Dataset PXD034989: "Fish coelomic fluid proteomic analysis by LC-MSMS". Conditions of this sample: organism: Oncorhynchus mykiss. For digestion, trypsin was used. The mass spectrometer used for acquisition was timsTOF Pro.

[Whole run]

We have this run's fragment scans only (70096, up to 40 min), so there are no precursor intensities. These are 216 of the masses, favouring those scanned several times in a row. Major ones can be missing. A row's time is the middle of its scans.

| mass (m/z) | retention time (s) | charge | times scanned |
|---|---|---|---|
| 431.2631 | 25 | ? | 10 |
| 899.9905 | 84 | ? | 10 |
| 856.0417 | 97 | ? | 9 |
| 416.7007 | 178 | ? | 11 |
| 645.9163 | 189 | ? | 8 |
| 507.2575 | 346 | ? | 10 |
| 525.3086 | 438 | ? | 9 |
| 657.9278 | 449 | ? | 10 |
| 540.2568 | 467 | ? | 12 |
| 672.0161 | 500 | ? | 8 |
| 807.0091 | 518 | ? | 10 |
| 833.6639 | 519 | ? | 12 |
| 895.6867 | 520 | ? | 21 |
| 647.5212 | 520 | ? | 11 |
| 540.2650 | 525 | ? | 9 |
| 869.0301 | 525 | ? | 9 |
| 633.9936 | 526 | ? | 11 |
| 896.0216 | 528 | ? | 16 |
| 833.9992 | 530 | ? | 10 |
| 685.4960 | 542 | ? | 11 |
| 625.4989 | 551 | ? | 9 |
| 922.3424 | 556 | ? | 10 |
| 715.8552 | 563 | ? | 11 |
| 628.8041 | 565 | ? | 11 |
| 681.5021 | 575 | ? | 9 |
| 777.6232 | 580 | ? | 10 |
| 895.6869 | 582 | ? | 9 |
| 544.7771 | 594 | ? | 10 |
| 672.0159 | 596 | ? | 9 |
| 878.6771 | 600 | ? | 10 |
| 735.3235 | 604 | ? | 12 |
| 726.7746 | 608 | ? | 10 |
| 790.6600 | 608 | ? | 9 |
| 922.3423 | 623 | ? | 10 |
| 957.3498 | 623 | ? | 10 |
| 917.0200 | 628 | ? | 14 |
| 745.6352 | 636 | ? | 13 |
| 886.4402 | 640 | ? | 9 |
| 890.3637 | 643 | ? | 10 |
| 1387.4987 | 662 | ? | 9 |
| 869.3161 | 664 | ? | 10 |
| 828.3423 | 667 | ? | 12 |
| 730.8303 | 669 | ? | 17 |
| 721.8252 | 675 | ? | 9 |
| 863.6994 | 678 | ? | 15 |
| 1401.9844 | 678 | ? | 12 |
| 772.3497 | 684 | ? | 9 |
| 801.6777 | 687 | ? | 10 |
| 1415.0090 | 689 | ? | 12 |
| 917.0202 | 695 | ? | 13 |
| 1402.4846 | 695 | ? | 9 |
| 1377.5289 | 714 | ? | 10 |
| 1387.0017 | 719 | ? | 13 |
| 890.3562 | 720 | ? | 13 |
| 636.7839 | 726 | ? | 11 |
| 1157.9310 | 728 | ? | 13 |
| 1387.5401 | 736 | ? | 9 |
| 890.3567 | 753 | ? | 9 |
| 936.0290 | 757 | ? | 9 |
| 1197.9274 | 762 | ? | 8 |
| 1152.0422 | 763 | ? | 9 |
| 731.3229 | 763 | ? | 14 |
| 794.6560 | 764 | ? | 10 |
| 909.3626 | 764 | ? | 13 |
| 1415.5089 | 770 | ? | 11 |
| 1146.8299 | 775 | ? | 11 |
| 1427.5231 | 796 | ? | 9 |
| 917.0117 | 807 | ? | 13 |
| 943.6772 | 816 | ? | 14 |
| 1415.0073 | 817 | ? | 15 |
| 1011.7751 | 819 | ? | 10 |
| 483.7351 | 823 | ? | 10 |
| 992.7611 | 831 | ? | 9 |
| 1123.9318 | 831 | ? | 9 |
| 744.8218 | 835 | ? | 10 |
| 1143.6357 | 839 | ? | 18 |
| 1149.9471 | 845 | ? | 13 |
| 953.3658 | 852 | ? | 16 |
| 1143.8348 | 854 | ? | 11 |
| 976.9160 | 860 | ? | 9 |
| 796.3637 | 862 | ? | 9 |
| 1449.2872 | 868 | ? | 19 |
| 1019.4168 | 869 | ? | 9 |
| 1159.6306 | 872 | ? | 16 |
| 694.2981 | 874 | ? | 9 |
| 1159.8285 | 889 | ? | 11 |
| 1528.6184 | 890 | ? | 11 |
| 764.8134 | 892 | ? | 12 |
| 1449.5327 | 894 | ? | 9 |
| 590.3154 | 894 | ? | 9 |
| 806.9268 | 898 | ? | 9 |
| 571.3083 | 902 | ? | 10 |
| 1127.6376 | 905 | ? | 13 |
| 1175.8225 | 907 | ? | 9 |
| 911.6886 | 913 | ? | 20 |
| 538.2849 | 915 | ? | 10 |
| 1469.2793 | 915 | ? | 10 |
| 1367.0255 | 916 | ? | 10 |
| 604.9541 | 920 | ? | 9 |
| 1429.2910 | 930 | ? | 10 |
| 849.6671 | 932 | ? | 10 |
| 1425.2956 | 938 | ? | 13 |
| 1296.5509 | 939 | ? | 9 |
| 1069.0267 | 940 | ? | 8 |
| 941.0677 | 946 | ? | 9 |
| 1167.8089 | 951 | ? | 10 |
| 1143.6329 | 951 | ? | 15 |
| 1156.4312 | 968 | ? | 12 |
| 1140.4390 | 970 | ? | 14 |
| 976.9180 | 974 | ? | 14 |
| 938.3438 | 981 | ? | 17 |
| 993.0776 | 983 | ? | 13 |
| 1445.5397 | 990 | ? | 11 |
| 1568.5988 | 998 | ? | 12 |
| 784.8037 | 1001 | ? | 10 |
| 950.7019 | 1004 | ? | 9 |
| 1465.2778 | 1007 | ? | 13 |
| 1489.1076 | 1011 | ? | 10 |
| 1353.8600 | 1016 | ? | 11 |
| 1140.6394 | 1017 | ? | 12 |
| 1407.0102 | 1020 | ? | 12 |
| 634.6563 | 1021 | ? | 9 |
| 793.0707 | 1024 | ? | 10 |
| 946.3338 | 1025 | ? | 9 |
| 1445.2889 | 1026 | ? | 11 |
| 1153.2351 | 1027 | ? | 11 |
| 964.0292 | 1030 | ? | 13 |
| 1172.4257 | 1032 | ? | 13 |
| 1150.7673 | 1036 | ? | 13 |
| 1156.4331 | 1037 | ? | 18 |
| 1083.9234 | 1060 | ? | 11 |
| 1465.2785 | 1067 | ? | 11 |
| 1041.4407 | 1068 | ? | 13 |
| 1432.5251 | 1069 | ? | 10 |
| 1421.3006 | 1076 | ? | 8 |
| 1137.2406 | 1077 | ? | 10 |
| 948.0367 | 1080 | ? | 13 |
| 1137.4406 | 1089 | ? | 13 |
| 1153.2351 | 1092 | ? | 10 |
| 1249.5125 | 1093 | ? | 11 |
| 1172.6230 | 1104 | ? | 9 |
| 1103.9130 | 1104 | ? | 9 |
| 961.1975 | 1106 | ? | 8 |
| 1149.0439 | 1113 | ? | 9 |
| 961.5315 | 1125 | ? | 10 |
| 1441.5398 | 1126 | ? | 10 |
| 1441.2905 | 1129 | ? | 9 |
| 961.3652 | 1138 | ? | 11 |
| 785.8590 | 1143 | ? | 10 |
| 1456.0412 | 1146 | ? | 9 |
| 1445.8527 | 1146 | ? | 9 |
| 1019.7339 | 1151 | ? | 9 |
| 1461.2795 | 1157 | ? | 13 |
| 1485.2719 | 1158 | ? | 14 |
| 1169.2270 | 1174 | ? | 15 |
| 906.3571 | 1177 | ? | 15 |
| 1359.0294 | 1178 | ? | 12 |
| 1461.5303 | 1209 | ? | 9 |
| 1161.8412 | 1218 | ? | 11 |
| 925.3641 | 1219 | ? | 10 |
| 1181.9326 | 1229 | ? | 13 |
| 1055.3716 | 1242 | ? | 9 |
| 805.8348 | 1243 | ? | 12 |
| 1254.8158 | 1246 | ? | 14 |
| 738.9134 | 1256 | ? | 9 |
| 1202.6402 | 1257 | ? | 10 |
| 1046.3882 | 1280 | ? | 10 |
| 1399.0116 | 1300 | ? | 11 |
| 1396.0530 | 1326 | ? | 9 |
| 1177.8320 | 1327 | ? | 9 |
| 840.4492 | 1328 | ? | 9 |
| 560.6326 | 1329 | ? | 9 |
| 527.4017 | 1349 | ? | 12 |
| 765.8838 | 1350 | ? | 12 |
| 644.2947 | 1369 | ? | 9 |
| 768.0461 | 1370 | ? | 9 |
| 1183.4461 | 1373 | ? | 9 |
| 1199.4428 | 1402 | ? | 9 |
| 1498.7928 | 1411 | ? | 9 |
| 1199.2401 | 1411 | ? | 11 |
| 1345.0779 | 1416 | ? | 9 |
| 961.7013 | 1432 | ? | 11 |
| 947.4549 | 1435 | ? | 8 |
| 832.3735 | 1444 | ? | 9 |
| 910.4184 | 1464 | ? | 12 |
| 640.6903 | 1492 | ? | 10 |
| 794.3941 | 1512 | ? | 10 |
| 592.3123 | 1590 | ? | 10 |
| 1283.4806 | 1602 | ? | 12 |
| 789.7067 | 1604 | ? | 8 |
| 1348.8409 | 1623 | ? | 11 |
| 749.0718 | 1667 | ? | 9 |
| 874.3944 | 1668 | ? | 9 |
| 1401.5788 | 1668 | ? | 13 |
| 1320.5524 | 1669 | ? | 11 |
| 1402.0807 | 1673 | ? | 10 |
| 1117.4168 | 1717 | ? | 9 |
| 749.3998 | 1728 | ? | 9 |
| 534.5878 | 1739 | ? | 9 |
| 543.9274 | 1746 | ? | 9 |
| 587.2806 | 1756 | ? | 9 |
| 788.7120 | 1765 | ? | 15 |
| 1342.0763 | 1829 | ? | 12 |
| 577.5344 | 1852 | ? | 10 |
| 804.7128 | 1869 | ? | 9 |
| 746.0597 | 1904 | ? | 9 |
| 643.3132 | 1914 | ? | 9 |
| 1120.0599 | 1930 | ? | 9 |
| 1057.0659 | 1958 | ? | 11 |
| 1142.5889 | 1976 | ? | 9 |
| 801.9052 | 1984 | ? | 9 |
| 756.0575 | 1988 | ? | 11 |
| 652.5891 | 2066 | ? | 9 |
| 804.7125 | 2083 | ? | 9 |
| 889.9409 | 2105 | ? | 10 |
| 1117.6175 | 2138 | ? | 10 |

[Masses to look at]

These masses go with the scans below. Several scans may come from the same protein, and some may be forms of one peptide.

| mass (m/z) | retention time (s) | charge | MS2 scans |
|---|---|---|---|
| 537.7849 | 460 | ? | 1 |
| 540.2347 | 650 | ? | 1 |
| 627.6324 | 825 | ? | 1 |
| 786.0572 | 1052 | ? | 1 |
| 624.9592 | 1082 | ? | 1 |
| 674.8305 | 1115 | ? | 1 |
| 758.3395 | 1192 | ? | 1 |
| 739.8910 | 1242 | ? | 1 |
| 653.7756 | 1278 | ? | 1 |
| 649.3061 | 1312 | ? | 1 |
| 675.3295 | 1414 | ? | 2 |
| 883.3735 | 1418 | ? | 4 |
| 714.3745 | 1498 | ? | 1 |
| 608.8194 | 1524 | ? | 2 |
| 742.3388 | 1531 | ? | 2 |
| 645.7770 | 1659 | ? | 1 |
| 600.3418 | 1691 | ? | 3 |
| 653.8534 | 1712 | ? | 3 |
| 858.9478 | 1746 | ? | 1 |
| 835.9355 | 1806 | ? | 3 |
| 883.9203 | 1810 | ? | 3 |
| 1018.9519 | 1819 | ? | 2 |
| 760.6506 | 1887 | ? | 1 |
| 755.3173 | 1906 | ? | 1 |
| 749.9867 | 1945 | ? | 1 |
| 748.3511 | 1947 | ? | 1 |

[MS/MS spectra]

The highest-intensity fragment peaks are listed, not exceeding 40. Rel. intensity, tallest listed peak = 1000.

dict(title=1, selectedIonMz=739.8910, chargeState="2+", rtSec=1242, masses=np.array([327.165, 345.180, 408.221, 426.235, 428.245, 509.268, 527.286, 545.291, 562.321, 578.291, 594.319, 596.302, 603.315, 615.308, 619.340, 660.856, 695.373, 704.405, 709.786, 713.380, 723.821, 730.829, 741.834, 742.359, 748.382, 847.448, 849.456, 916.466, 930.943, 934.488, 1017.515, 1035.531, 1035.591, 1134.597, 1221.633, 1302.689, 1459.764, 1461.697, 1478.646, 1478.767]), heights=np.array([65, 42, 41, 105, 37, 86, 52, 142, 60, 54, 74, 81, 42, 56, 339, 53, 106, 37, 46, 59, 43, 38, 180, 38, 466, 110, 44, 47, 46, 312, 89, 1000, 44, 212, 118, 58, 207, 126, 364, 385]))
Ion assignments:
- 562.321: y5+
- 619.340: y6+
- 748.382: y7+
- 847.448: y8+
- 934.488: y9+
- 1035.531: y10+
- 1134.597: y11+
- 1221.633: y12+
- 660.856: y13++
- 345.180: b4+
- 545.291: b6+
- 916.466: y9-H2O+
- 1017.515: y10-H2O+
- 509.268: y10-H2O++
- 1302.689: y13-H2O+
- 695.373: y14-H2O++
- 327.165: b4-H2O+
- 426.235: b5-H2O+
- 527.286: b6-H2O+
- 713.380: b8-H2O+
- 1478.767: prec+
Best match: ASVSVTSVEGTQSVK
Posterior probability: 0.99
Protein: a variant or close relative of Complement component 4 (A0A8C7UGM1, Oncorhynchus mykiss)

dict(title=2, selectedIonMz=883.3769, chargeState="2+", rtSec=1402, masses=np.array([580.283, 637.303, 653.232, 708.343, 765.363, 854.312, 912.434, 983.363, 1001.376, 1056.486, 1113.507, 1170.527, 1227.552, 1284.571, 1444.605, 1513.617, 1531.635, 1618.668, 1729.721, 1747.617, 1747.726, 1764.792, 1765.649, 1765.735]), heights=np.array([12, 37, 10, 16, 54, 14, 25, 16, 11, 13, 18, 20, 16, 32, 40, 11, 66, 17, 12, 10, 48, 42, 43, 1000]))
Ion assignments:
- 580.283: y6+
- 637.303: y7+
- 708.343: y8+
- 765.363: y9+
- 912.434: y10+
- 1056.486: y12+
- 1113.507: y13+
- 1170.527: y14+
- 1227.552: y15+
- 1284.571: y16+
- 1444.605: y17+
- 1531.635: y18+
- 1618.668: y19+
- 653.232: b7+
- 854.312: b10+
- 1001.376: b11+
- 1513.617: y18-H2O+
- 983.363: b11-H2O+
- 1765.735: prec+
Best match: FSSC(+57.02)GGGGGSFGAGGGFGSR
Posterior probability: 0.99
Protein: Keratin, type II cytoskeletal 1 (KRT1, P04264, Homo sapiens) (or a close relative), a common contaminant

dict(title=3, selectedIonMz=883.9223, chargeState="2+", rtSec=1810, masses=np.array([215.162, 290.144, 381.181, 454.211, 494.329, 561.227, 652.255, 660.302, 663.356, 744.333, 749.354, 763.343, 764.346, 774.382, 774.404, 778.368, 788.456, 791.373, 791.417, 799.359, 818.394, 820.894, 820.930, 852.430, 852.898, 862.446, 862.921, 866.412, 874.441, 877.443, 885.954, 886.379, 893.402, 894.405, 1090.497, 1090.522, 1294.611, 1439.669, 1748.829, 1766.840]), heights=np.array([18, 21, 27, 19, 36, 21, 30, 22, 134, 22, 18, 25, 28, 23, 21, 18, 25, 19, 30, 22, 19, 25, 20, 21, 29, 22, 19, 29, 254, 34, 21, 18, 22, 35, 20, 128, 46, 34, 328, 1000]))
Ion assignments:
- 290.144: y2+
- 663.356: y5+
- 874.441: y7+
- 1090.522: y9+
- 1294.611: y11+
- 763.343: y14++
- 778.368: b8+
- 893.402: b9+
- 660.302: b7-NH3+
- 1766.840: prec+
Best match: QLSSGGFTDPNPLYDR
Posterior probability: 0.90
Protein: Complement component 4 (A0A8C7UGM1, Oncorhynchus mykiss)

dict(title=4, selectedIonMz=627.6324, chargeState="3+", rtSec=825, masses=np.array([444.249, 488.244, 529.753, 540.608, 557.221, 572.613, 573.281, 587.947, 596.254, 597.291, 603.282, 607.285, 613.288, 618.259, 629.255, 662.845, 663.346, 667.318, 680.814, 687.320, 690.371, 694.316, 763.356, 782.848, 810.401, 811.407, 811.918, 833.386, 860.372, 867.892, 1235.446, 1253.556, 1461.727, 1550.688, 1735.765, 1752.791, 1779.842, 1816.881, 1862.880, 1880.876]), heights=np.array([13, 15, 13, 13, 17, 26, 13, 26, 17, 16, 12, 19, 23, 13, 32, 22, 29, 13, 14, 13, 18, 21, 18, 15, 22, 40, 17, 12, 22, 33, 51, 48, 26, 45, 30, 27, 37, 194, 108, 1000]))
Ion assignments:
- 690.371: y6+
- 662.845: y11++
- 1461.727: y12+
- 810.401: y14++
- 540.608: y14+++
- 1779.842: y15+
- 557.221: b5+
- 596.254: b10++
- 694.316: b12++
- 1550.688: b13+
- 867.892: b15++
- 1880.876: prec+
- 663.346: y11++ isotope
Best match: TC(+57.02)GTHAPYM(+15.99)RPVYPSK
Posterior probability: 0.90
Protein: SMB domain-containing protein (enpp2l, A0A8K9VCG4, Oncorhynchus mykiss)

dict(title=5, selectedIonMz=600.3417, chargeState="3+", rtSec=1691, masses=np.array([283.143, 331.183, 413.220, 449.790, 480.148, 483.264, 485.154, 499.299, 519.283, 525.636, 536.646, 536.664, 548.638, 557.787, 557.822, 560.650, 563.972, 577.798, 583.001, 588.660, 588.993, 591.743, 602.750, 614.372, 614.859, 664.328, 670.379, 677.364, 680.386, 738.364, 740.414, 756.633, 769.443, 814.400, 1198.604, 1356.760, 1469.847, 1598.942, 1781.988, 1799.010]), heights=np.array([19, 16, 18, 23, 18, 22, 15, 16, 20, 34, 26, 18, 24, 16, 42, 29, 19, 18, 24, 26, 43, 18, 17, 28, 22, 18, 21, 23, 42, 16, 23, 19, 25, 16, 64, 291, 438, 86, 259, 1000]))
Ion assignments:
- 449.790: y7++
- 557.822: y9++
- 614.372: y10++
- 1356.760: y11+
- 1469.847: y12+
- 670.379: y11-NH3++
- 740.414: b13-NH3++
- 1799.010: prec+
Best match: NSKIEISELNRVIQR
Posterior probability: 0.50
Protein: Keratin, type II cytoskeletal 1 (KRT1, P04264, Homo sapiens) (or a close relative), a common contaminant, if the peptide is right

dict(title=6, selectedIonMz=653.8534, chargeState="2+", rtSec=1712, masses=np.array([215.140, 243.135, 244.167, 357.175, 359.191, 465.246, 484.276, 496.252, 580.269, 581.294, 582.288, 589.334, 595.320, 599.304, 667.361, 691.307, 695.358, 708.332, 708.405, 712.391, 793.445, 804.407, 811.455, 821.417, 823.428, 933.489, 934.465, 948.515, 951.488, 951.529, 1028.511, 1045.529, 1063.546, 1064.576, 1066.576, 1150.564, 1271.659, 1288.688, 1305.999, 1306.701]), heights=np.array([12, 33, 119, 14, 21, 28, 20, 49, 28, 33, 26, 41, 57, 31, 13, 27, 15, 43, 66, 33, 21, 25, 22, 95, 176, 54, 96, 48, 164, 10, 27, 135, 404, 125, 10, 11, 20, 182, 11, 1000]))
Ion assignments:
- 244.167: y2+
- 359.191: y3+
- 496.252: y4+
- 595.320: y5+
- 708.405: y6+
- 823.428: y7+
- 951.488: y8+
- 1064.576: y9+
- 589.334: y10++
- 243.135: b2+
- 484.276: b4+
- 599.304: b5+
- 712.391: b6+
- 811.455: b7+
- 948.515: b8+
- 1063.546: b9+
- 933.489: y8-H2O+
- 934.465: y8-NH3+
- 581.294: b5-H2O+
- 695.358: b6-NH3+
- 793.445: b7-H2O+
- 1045.529: b9-H2O+
- 215.140: a2+
- 1306.701: prec+
- 357.175: LQD internal
- 465.246: DLVH internal
Best match: ELLQDLVHDPK
Posterior probability: 0.99
Protein: Chromosome 6 open reading frame 58 (LOC110529547, A0A060WCI5, Oncorhynchus mykiss)

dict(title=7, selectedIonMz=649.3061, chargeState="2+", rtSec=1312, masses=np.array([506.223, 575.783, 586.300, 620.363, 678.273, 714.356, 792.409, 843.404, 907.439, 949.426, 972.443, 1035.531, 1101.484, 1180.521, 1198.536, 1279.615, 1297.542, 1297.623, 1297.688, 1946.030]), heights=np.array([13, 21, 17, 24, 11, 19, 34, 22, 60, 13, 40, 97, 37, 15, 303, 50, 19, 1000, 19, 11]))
Ion assignments:
- 586.300: y4+
- 714.356: y5+
- 843.404: y6+
- 972.443: y7+
- 1101.484: y8+
- 1198.536: y9+
- 1180.521: y9-H2O+
- 506.223: EQFT internal
Best match: VPEEEQFTYR
Posterior probability: 0.99
Protein: Vesicle amine transport 1 (LOC110538156, A0A8C7TE62, Oncorhynchus mykiss)

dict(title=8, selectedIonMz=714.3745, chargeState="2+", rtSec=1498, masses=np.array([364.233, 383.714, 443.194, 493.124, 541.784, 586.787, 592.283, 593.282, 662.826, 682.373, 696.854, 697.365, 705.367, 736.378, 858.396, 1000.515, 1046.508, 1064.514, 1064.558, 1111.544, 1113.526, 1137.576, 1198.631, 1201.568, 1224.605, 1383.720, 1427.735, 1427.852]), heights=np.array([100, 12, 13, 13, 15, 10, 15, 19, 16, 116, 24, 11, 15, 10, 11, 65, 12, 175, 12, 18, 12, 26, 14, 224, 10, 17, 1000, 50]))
Ion assignments:
- 1064.514: y10+
- 1201.568: y11+
- 364.233: b3+
- 1111.544: b10+
- 1224.605: b11+
- 1000.515: y10-CH4SO+
- 1046.508: y10-H2O+
- 1137.576: y11-CH4SO+
- 592.283: y11-H2O++
- 682.373: prec-CH4SO++
- 705.367: prec-H2O++
- 1427.735: prec+
Best match: LLHPTM(+15.99)MGDVLGK
Posterior probability: 0.45
Other possibilities: LLHPTMM(+15.99)GDVLGK 0.45
Protein: Complement C3 (c3-3, A0A8C7QRV3, Oncorhynchus mykiss)

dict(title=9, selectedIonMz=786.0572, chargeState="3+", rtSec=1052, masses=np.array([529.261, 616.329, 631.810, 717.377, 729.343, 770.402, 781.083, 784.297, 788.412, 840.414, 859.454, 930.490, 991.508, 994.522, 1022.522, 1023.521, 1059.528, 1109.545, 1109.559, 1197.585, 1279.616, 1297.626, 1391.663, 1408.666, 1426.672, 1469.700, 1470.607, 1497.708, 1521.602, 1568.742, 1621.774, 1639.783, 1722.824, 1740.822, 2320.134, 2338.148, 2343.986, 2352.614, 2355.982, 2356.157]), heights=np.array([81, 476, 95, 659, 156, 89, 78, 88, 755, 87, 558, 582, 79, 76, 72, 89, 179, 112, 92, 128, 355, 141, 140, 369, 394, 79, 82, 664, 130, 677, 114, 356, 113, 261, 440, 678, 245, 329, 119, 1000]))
Ion assignments:
- 616.329: y6+
- 717.377: y7+
- 788.412: y8+
- 859.454: y9+
- 930.490: y10+
- 1059.528: y11+
- 729.343: b7+
- 1022.522: b10+
- 1109.545: b11+
- 1297.626: b13+
- 1426.672: b14+
- 1497.708: b15+
- 1568.742: b16+
- 1639.783: b17+
- 1740.822: b18+
- 770.402: y8-H2O+
- 1279.616: b13-H2O+
- 1408.666: b14-H2O+
- 1621.774: b17-H2O+
- 1722.824: b18-H2O+
- 994.522: a10+
- 2356.157: prec+
- 1023.521: b10+ isotope
Best match: AESKPESPPVSSTEAAATPAATEK
Posterior probability: 0.90
Protein: Vesicle amine transport 1 (LOC110538156, A0A8C7TE62, Oncorhynchus mykiss)

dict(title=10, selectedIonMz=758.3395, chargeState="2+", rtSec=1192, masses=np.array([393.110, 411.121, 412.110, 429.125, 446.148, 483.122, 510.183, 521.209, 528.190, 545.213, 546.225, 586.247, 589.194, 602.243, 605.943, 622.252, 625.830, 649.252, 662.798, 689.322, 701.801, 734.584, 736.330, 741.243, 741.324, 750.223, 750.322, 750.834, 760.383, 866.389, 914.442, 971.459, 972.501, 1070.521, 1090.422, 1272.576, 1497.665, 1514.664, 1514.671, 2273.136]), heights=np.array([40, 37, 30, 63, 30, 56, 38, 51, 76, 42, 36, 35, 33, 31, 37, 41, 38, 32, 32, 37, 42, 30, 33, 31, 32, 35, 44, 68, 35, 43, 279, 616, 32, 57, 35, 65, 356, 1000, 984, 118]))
Ion assignments:
- 689.322: y5+
- 914.442: y8+
- 971.459: y9+
- 1070.521: y10+
- 1272.576: y12+
- 446.148: b4+
- 545.213: b5+
- 602.243: b6+
- 429.125: b4-NH3+
- 528.190: b5-NH3+
Best match: QDDSVGPGASYTYR
Posterior probability: 0.90
Protein: ferroxidase (A0A8L0DUR8, Oncorhynchus mykiss)

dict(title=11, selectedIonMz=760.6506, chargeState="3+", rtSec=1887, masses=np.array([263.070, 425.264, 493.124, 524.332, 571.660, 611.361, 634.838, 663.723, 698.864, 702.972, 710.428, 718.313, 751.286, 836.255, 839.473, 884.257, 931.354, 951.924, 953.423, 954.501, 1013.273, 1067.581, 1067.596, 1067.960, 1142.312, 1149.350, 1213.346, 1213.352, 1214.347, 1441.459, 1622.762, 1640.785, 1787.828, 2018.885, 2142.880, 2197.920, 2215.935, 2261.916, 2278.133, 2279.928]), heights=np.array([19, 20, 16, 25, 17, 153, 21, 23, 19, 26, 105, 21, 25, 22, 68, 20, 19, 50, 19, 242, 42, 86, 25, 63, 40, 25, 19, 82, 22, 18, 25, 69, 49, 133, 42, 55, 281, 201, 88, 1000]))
Ion assignments:
- 425.264: y3+
- 524.332: y4+
- 611.361: y5+
- 710.428: y6+
- 839.473: y7+
- 954.501: y8+
- 1067.581: y9+
- 698.864: y12++
- 1640.785: y14+
- 1787.828: y15+
- 951.924: y16++
- 263.070: b2+
- 493.124: b4+
- 1013.273: b8+
- 1142.312: b9+
- 1213.352: b10+
- 1441.459: b12+
- 1622.762: y14-H2O+
- 1149.350: b10-CH4SO+
- 2279.928: prec+
- 1214.347: b10+ isotope
Best match: M(+15.99)DDDM(+15.99)DEEEAIDEVSVHLR
Posterior probability: 0.99
Protein: Complement component 4 (A0A8C7UGM1, Oncorhynchus mykiss)

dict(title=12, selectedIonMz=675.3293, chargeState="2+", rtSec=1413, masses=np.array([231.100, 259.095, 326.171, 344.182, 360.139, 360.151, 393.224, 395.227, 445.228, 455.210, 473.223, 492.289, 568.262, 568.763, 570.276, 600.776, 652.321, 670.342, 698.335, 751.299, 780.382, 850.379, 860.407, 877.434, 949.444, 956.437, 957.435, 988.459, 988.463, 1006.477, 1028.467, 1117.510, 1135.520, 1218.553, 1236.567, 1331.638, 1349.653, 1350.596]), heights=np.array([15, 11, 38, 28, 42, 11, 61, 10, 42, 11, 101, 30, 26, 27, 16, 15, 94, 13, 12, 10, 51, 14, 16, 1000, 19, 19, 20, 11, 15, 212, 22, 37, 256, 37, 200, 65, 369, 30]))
Ion assignments:
- 393.224: y3+
- 492.289: y4+
- 652.321: y5+
- 780.382: y6+
- 877.434: y7+
- 1006.477: y8+
- 1135.520: y9+
- 568.262: y9++
- 1236.567: y10+
- 344.182: b3+
- 473.223: b4+
- 570.276: b5+
- 698.335: b6+
- 957.435: b8+
- 1028.467: b9+
- 860.407: y7-NH3+
- 988.463: y8-H2O+
- 1117.510: y9-H2O+
- 1218.553: y10-H2O+
- 326.171: b3-H2O+
- 455.210: b4-H2O+
- 445.228: a4+
- 670.342: a6+
- 1349.653: prec+
- 259.095: EE internal
- 360.139: TEE internal
- 568.763: y9++ isotope
Best match: ITEEPQC(+57.02)VAFR
Posterior probability: 0.99
Protein: Complement component 4 (A0A8C7UGM1, Oncorhynchus mykiss)

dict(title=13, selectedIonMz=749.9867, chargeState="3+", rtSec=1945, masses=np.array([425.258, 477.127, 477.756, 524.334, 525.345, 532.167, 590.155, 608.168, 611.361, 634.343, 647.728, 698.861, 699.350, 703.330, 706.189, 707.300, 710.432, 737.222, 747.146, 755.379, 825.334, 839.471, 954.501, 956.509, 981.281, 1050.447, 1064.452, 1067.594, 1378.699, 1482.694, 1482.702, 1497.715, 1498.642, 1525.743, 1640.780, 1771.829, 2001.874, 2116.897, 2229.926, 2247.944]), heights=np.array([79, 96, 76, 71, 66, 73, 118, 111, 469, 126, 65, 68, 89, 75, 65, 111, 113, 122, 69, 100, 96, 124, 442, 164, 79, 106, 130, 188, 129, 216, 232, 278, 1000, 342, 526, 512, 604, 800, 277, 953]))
Relative to scan 11, this peptide measures about 31.99 Da lighter. Shared peaks include that scan's y4+, y5+, y6+, y7+, y8+, y9+, y12++ and y14+. Shifted by that mass: scan 11's b8+ to 981.281.
Ion assignments:
- 425.258: y3+
- 524.334: y4+
- 611.361: y5+
- 710.432: y6+
- 839.471: y7+
- 954.501: y8+
- 477.756: y8++
- 1067.594: y9+
- 634.343: y11++
- 698.861: y12++
- 1525.743: y13+
- 1640.780: y14+
- 1771.829: y15+
- 2001.874: y17+
- 2116.897: y18+
- 477.127: b4+
- 608.168: b5+
- 981.281: b8+
- 1378.699: y12-H2O+
- 1050.447: y18-NH3++
- 590.155: b5-H2O+
- 2247.944: prec+
Best match: MDDDMDEEEAIDEVSVHLR
Posterior probability: 0.99
Protein: Complement component 4 (A0A8C7UGM1, Oncorhynchus mykiss)

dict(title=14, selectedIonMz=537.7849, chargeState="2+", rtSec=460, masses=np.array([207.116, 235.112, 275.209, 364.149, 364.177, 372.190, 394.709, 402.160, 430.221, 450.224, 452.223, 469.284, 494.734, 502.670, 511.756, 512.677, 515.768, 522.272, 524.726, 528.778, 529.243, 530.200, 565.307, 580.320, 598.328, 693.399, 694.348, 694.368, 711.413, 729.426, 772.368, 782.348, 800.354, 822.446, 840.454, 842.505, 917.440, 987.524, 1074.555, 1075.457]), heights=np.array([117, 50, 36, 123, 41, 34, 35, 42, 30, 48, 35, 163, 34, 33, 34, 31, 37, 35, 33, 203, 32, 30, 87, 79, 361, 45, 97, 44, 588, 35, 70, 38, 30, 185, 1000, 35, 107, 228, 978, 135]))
Ion assignments:
- 275.209: y2+
- 469.284: y4+
- 598.328: y5+
- 711.413: y6+
- 840.454: y7+
- 987.524: y8+
- 364.149: b3+
- 800.354: b7+
- 580.320: y5-H2O+
- 693.399: y6-H2O+
- 822.446: y7-H2O+
- 782.348: b7-H2O+
- 528.778: prec-H2O++
- 1074.555: prec+
- 452.223: EGHK internal
Best match: SFEIEGHKK
Posterior probability: 0.99
Protein: Sushi domain-containing protein (GSONMT00015050001, A0A060Y4I4, Oncorhynchus mykiss)

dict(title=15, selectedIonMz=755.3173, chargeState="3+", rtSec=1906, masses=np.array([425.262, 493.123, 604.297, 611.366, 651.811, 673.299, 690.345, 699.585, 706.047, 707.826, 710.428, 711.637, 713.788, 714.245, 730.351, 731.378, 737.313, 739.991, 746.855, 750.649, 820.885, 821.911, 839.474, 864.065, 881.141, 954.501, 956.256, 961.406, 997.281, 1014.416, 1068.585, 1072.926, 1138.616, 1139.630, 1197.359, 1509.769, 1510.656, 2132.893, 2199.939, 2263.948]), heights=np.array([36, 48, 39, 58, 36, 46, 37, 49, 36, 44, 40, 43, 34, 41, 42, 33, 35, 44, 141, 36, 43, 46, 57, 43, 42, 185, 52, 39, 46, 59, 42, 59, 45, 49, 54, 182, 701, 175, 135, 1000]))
Against scan 11, this peptide measures about 16.00 Da lighter. Recurring here: scan 11's b4+, y3+, y5+, y6+, y7+ and y8+. Shifted by that mass: scan 11's b8+ to 997.281, b10+ to 1197.359.
Ion assignments:
- 425.262: y3+
- 611.366: y5+
- 710.428: y6+
- 839.474: y7+
- 954.501: y8+
- 1138.616: y10+
- 820.885: y14++
- 493.123: b4+
- 997.281: b8+
- 1197.359: b10+
- 690.345: y12-NH3++
Best match: M(+15.99)DDDMDEEEAIDEVSVHLR
Posterior probability: 0.95
Other possibilities: MDDDM(+15.99)DEEEAIDEVSVHLR 0.05
Protein: Complement component 4 (A0A8C7UGM1, Oncorhynchus mykiss)

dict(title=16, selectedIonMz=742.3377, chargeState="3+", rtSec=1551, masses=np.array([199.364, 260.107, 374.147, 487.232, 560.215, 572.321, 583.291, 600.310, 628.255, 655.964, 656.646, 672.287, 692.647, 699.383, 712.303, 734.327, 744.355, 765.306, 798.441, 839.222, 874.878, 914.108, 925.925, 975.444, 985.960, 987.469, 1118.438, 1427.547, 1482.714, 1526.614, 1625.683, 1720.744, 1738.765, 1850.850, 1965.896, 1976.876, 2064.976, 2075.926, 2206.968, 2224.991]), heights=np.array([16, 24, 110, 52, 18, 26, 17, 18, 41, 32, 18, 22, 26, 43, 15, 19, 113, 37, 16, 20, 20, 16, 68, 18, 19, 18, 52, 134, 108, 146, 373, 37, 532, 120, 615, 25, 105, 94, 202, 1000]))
Ion assignments:
- 672.287: y5+
- 1118.438: y9+
- 628.255: y10++
- 1427.547: y12+
- 1526.614: y13+
- 1625.683: y14+
- 1738.765: y15+
- 1965.896: y17+
- 2064.976: y18+
- 260.107: b2+
- 374.147: b3+
- 487.232: b4+
- 600.310: b5+
- 699.383: b6+
- 798.441: b7+
- 1720.744: y15-H2O+
- 583.291: b5-NH3+
- 572.321: a5+
- 2224.991: prec+
Best match: C(+57.02)VNIIVVGDHGMEEAHC(+57.02)ER
Posterior probability: 0.99
Protein: SMB domain-containing protein (enpp2l, A0A8K9VCG4, Oncorhynchus mykiss)

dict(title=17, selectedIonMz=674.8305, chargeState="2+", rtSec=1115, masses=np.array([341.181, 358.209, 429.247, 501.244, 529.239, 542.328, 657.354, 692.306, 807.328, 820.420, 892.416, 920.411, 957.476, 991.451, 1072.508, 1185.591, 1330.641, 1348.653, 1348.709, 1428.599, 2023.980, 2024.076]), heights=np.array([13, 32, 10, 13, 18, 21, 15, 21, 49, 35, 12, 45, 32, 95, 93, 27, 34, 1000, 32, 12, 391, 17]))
Ion assignments:
- 358.209: y3+
- 429.247: y4+
- 542.328: y5+
- 657.354: y6+
- 820.420: y7+
- 957.476: y8+
- 1072.508: y9+
- 1185.591: y10+
- 529.239: b4+
- 692.306: b5+
- 807.328: b6+
- 920.411: b7+
- 991.451: b8+
- 341.181: y3-NH3+
- 501.244: a4+
- 892.416: a7+
- 1348.653: prec+
Best match: YIDHYDIAPNK
Posterior probability: 0.99
Protein: a variant or close relative of Complement component 4 (A0A8C7UGM1, Oncorhynchus mykiss)

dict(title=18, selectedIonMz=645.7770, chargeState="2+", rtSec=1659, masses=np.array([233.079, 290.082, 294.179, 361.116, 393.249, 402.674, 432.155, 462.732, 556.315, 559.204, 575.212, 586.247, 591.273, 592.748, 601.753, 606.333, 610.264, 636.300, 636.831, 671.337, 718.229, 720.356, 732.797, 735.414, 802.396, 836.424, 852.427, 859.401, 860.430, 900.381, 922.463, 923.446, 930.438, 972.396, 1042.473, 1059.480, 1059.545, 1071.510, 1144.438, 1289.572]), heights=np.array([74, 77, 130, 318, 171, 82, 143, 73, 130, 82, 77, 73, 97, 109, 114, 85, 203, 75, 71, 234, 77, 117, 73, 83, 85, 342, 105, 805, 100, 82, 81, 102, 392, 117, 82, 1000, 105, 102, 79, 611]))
Ion assignments:
- 294.179: y2+
- 393.249: y3+
- 556.315: y4+
- 671.337: y5+
- 802.396: y6+
- 859.401: y7+
- 930.438: y8+
- 1059.480: y9+
- 610.264: y10++
- 361.116: b3+
- 432.155: b4+
- 1144.438: b10+
- 1042.473: y9-NH3+
- 601.753: y10-NH3++
- 290.082: C(+57.02)E internal
Best match: AC(+57.02)EAGMDYVFK
Posterior probability: 0.99
Protein: Complement C3 (c3-3, A0A8C7QRV3, Oncorhynchus mykiss)

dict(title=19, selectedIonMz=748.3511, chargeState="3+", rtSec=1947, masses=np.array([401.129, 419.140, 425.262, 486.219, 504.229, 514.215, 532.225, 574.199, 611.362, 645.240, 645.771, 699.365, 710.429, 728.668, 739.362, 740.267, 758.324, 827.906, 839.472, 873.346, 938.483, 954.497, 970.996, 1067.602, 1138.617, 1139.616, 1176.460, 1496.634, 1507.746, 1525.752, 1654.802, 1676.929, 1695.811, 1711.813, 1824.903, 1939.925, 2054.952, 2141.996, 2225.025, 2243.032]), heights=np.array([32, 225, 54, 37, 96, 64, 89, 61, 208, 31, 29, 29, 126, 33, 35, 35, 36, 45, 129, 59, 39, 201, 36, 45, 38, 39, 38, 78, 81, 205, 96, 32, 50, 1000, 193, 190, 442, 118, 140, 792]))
Ion assignments:
- 425.262: y3+
- 611.362: y5+
- 710.429: y6+
- 839.472: y7+
- 954.497: y8+
- 1067.602: y9+
- 1138.617: y10+
- 1525.752: y13+
- 1654.802: y14+
- 827.906: y14++
- 1711.813: y15+
- 1824.903: y16+
- 1939.925: y17+
- 2054.952: y18+
- 2141.996: y19+
- 419.140: b4+
- 532.225: b5+
- 1176.460: b11+
- 1507.746: y13-H2O+
- 401.129: b4-H2O+
- 514.215: b5-H2O+
- 504.229: a5+
- 2243.032: prec+
- 1139.616: y10+ isotope
Best match: TSDDIGEEEEAIDEVSVHLR
Posterior probability: 0.99
Protein: a variant or close relative of Complement component 4 (A0A8C7UGM1, Oncorhynchus mykiss)

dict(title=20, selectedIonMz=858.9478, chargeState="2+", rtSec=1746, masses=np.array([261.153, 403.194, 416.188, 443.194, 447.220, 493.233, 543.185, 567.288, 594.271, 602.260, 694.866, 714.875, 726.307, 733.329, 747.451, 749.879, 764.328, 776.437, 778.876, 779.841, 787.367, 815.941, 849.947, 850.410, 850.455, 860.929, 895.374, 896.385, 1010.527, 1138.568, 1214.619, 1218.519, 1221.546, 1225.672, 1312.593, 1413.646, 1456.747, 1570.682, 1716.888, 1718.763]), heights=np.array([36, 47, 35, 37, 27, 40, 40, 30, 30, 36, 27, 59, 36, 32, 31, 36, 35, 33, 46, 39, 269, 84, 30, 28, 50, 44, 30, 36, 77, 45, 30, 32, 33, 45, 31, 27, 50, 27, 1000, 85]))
Ion assignments:
- 261.153: y2+
- 1010.527: y9+
- 493.233: b4+
- 594.271: b5+
- 1214.619: b11+
- 1456.747: b13+
- 749.879: y13-H2O++
- 849.947: prec-H2O++
- 1716.888: prec+
- 850.455: prec-H2O++ isotope
Best match: SLEYTIDGHVVLENK
Posterior probability: 0.90
Protein: Pentraxin family member (LOC106604759, A0A1S3RTS8, Salmo salar)

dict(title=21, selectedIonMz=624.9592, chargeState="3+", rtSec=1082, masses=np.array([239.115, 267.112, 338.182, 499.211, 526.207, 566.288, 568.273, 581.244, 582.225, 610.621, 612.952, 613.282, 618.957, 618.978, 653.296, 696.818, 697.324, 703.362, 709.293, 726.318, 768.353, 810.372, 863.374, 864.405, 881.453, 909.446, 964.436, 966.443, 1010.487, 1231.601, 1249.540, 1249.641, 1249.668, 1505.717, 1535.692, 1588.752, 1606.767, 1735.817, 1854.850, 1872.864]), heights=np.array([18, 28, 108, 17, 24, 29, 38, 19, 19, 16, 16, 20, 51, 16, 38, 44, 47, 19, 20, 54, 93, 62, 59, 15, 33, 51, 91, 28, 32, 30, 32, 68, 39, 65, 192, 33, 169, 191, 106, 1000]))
Ion assignments:
- 338.182: y2+
- 566.288: y4+
- 726.318: y5+
- 863.374: y6+
- 964.436: y7+
- 653.296: y11++
- 696.818: y12++
- 1505.717: y13+
- 1606.767: y14+
- 1735.817: y15+
- 267.112: b2+
- 568.273: b5+
- 810.372: b8+
- 909.446: b9+
- 1010.487: b10+
- 1535.692: b14+
- 768.353: b14++
- 709.293: y5-NH3+
- 1588.752: y14-H2O+
- 239.115: a2+
- 881.453: a9+
- 618.957: prec-H2O+++
- 1872.864: prec+
- 526.207: HC(+57.02)ID internal
- 697.324: y12++ isotope
Best match: HETISQGGVTHC(+57.02)IDYR
Posterior probability: 0.99
Protein: Vesicle amine transport 1 (LOC110538156, A0A8C7TE62, Oncorhynchus mykiss)

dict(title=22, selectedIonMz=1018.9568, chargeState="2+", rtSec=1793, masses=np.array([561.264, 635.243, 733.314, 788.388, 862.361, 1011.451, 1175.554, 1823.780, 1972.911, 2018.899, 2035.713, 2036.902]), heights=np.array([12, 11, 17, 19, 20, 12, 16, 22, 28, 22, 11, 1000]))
Ion assignments:
- 561.264: y5+
- 788.388: y7+
- 1175.554: y10+
- 1823.780: y16+
- 733.314: b8+
- 862.361: b9+
- 2036.902: prec+
Best match: GGVM(+15.99)GESVENC(+57.02)LNLDGVDR
Posterior probability: 0.90
Protein: Complement component 4 (A0A8C7UGM1, Oncorhynchus mykiss)

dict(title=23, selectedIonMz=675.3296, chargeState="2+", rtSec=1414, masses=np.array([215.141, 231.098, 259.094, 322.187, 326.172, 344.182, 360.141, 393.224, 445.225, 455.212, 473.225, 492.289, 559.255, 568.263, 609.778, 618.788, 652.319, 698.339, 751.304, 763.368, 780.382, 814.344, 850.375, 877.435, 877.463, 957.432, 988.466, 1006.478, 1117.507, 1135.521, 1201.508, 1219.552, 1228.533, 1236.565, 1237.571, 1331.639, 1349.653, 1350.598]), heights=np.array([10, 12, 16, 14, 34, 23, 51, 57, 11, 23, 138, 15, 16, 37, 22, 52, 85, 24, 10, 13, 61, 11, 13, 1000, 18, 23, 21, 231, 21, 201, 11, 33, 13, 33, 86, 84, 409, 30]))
Same precursor as scan 12 and at about the same time. Recurring here: scan 12's y4+, y5+, y6+, y7+, y8+, y9+, y9++ and y10+.
Ion assignments:
- 322.187: y2+
- 393.224: y3+
- 492.289: y4+
- 652.319: y5+
- 780.382: y6+
- 877.435: y7+
- 1006.478: y8+
- 1135.521: y9+
- 568.263: y9++
- 1236.565: y10+
- 618.788: y10++
- 215.141: b2+
- 344.182: b3+
- 473.225: b4+
- 698.339: b6+
- 957.432: b8+
- 988.466: y8-H2O+
- 1117.507: y9-H2O+
- 559.255: y9-H2O++
- 1219.552: y10-NH3+
- 609.778: y10-H2O++
- 326.172: b3-H2O+
- 455.212: b4-H2O+
- 1349.653: prec+
- 231.098: TE internal
- 259.094: EE internal
- 360.141: TEE internal
Best match: ITEEPQC(+57.02)VAFR
Posterior probability: 0.99
Protein: Complement component 4 (A0A8C7UGM1, Oncorhynchus mykiss)

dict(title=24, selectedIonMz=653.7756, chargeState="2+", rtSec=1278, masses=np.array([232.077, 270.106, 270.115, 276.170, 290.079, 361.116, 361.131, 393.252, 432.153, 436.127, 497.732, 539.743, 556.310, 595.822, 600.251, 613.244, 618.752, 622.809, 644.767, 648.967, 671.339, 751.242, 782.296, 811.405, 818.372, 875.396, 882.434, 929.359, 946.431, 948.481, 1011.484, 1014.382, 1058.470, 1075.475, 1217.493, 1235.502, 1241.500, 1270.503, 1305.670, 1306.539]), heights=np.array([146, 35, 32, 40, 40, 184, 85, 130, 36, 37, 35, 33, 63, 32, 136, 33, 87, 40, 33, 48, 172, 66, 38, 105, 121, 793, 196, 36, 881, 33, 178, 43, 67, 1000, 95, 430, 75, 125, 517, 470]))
Relative to scan 18, this peptide measures about 16.00 Da heavier. Recurring here: that scan's b3+, b4+, y3+, y4+ and y5+. Moved by the same mass: scan 18's y7+ to 875.396, y8+ to 946.431, y9+ to 1075.475.
Ion assignments:
- 393.252: y3+
- 556.310: y4+
- 671.339: y5+
- 818.372: y6+
- 875.396: y7+
- 946.431: y8+
- 1075.475: y9+
- 1235.502: y10+
- 232.077: b2+
- 361.116: b3+
- 432.153: b4+
- 751.242: b7+
- 276.170: y2-H2O+
- 882.434: y8-CH4SO+
- 1217.493: y10-H2O+
- 644.767: prec-H2O++
- 1306.539: prec+
- 290.079: C(+57.02)E internal
Best match: AC(+57.02)EAGM(+15.99)DYVFK
Posterior probability: 0.99
Protein: Complement C3 (c3-3, A0A8C7QRV3, Oncorhynchus mykiss)

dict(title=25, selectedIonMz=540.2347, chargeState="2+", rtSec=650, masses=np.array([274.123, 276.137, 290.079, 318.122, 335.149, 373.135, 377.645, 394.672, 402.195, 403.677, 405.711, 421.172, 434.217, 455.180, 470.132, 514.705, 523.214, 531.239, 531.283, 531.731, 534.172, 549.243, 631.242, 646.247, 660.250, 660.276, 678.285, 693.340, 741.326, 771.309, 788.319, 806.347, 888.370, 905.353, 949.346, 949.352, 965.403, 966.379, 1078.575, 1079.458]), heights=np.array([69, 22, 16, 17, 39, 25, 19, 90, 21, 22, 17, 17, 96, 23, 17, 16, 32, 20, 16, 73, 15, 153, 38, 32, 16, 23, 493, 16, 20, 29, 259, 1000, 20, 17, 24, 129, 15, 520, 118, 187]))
Ion assignments:
- 335.149: y2+
- 434.217: y3+
- 549.243: y4+
- 678.285: y5+
- 806.347: y6+
- 403.677: y6++
- 966.379: y7+
- 274.123: b2+
- 646.247: b5+
- 905.353: b7+
- 318.122: y2-NH3+
- 660.276: y5-H2O+
- 394.672: y6-H2O++
- 949.352: y7-NH3+
- 1079.458: prec+
- 373.135: QED internal
Best match: LC(+57.02)QEDVC(+57.02)R
Posterior probability: 0.99
Protein: Complement C3 (c3-3, A0A8C7QRV3, Oncorhynchus mykiss)

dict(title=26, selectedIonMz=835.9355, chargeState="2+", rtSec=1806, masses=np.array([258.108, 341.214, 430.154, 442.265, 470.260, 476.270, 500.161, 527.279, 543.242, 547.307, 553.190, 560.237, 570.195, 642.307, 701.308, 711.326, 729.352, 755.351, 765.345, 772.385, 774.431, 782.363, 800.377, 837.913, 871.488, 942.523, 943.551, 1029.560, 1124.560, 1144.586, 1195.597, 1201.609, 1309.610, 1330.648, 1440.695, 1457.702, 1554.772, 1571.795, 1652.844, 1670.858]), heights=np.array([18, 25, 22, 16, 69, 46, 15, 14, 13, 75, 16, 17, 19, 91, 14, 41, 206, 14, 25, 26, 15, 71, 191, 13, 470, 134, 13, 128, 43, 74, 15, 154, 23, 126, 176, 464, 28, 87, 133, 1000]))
Ion assignments:
- 476.270: y4+
- 547.307: y5+
- 774.431: y7+
- 871.488: y8+
- 942.523: y9+
- 1029.560: y10+
- 1144.586: y11+
- 1201.609: y12+
- 1330.648: y13+
- 1571.795: y15+
- 341.214: b3+
- 470.260: b4+
- 527.279: b5+
- 642.307: b6+
- 729.352: b7+
- 800.377: b8+
- 1124.560: b11+
- 1195.597: b12+
- 1440.695: y14-H2O+
- 1554.772: y15-NH3+
- 711.326: b7-H2O+
- 782.363: b8-H2O+
- 442.265: a4+
- 772.385: a8+
- 1670.858: prec+
- 258.108: QE internal
- 430.154: QEGD internal
Best match: VLQEGDSAPNIADLTK
Posterior probability: 0.99
Protein: Chromosome 6 open reading frame 58 (LOC110529547, A0A060WCI5, Oncorhynchus mykiss)

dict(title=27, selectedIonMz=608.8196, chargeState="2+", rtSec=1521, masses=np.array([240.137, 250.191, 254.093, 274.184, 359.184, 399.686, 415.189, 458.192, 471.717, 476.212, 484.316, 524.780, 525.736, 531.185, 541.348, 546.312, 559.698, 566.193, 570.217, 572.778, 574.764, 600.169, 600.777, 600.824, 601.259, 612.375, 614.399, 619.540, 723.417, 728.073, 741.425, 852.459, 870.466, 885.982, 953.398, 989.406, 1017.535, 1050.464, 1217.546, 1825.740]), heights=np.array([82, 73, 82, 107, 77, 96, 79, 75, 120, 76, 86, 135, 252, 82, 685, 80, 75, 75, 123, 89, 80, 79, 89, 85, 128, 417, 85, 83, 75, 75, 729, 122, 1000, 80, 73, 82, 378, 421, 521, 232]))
Ion assignments:
- 274.184: y2+
- 484.316: y4+
- 541.348: y5+
- 612.375: y6+
- 741.425: y7+
- 870.466: y8+
- 1017.535: y9+
- 476.212: b5+
- 723.417: y7-H2O+
- 852.459: y8-H2O+
Best match: AGAFEEAGPIVR
Posterior probability: 0.99
Protein: Complement C3 (c3-3, A0A8C7QRV3, Oncorhynchus mykiss)

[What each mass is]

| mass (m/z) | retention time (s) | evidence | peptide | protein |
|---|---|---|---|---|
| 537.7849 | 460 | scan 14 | SFEIEGHKK | Sushi domain-containing protein (A0A060Y4I4) |
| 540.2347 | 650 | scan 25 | LC(+57.02)QEDVC(+57.02)R | c3-3 |
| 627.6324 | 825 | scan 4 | TC(+57.02)GTHAPYM(+15.99)RPVYPSK | enpp2l |
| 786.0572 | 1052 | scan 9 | AESKPESPPVSSTEAAATPAATEK | Vesicle amine transport 1 (A0A8C7TE62) |
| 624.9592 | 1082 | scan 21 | HETISQGGVTHC(+57.02)IDYR | Vesicle amine transport 1 (A0A8C7TE62) |
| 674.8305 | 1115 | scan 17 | YIDHYDIAPNK | a variant or close relative of Complement component 4 (A0A8C7UGM1) |
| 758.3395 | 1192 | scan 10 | QDDSVGPGASYTYR | ferroxidase (A0A8L0DUR8) |
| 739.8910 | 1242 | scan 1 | ASVSVTSVEGTQSVK | a variant or close relative of Complement component 4 (A0A8C7UGM1) |
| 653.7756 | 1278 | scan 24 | AC(+57.02)EAGM(+15.99)DYVFK | c3-3 |
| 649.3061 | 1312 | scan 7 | VPEEEQFTYR | Vesicle amine transport 1 (A0A8C7TE62) |
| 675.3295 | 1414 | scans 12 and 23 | ITEEPQC(+57.02)VAFR | Complement component 4 (A0A8C7UGM1) |
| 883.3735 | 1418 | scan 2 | FSSC(+57.02)GGGGGSFGAGGGFGSR | KRT1 of Homo sapiens (or a close relative), a contaminant |
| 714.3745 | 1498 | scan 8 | LLHPTM(+15.99)MGDVLGK (site uncertain) | c3-3 |
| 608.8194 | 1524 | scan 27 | AGAFEEAGPIVR | c3-3 |
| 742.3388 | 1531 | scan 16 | C(+57.02)VNIIVVGDHGMEEAHC(+57.02)ER | enpp2l |
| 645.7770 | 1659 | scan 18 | AC(+57.02)EAGMDYVFK | c3-3 |
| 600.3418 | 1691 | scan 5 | NSKIEISELNRVIQR (only a guess) | KRT1 of Homo sapiens (or a close relative), a contaminant, if the peptide is right |
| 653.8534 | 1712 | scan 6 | ELLQDLVHDPK | Chromosome 6 open reading frame 58 (A0A060WCI5) |
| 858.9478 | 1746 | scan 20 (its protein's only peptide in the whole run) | SLEYTIDGHVVLENK | Pentraxin family member (A0A1S3RTS8) (rests on one peptide) |
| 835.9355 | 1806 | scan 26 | VLQEGDSAPNIADLTK | Chromosome 6 open reading frame 58 (A0A060WCI5) |
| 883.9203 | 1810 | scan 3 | QLSSGGFTDPNPLYDR | Complement component 4 (A0A8C7UGM1) |
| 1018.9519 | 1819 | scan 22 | GGVM(+15.99)GESVENC(+57.02)LNLDGVDR | Complement component 4 (A0A8C7UGM1) |
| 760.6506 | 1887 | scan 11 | M(+15.99)DDDM(+15.99)DEEEAIDEVSVHLR | Complement component 4 (A0A8C7UGM1) |
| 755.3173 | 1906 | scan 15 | M(+15.99)DDDMDEEEAIDEVSVHLR (site uncertain) | Complement component 4 (A0A8C7UGM1) |
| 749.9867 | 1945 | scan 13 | MDDDMDEEEAIDEVSVHLR | Complement component 4 (A0A8C7UGM1) |
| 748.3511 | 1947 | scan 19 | TSDDIGEEEEAIDEVSVHLR | a variant or close relative of Complement component 4 (A0A8C7UGM1) |

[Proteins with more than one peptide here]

- Scans 1, 3, 11, 12, 13, 15, 17, 19, 22 and 23: 7 peptides of Complement component 4 (A0A8C7UGM1, Oncorhynchus mykiss) or of its close relatives.
- Scans 4 and 16: 2 peptides of SMB domain-containing protein (enpp2l, A0A8K9VCG4, Oncorhynchus mykiss). These scans cover residues 190-205 and 347-365 of its 898 residues.
- Scans 6 and 26: 2 peptides of Chromosome 6 open reading frame 58 (LOC110529547, A0A060WCI5, Oncorhynchus mykiss). These scans cover residues 274-289 and 331-341 of its 358 residues.
- Scans 7, 9 and 21: 3 peptides of Vesicle amine transport 1 (LOC110538156, A0A8C7TE62, Oncorhynchus mykiss). These scans cover residues 28-61 and 237-252 of its 474 residues.
- Scans 8, 18, 24, 25 and 27: 4 peptides of Complement C3 (c3-3, A0A8C7QRV3, Oncorhynchus mykiss). These scans cover residues 1115-1127, 1233-1244, 1494-1501 and 1525-1535 of its 1653 residues.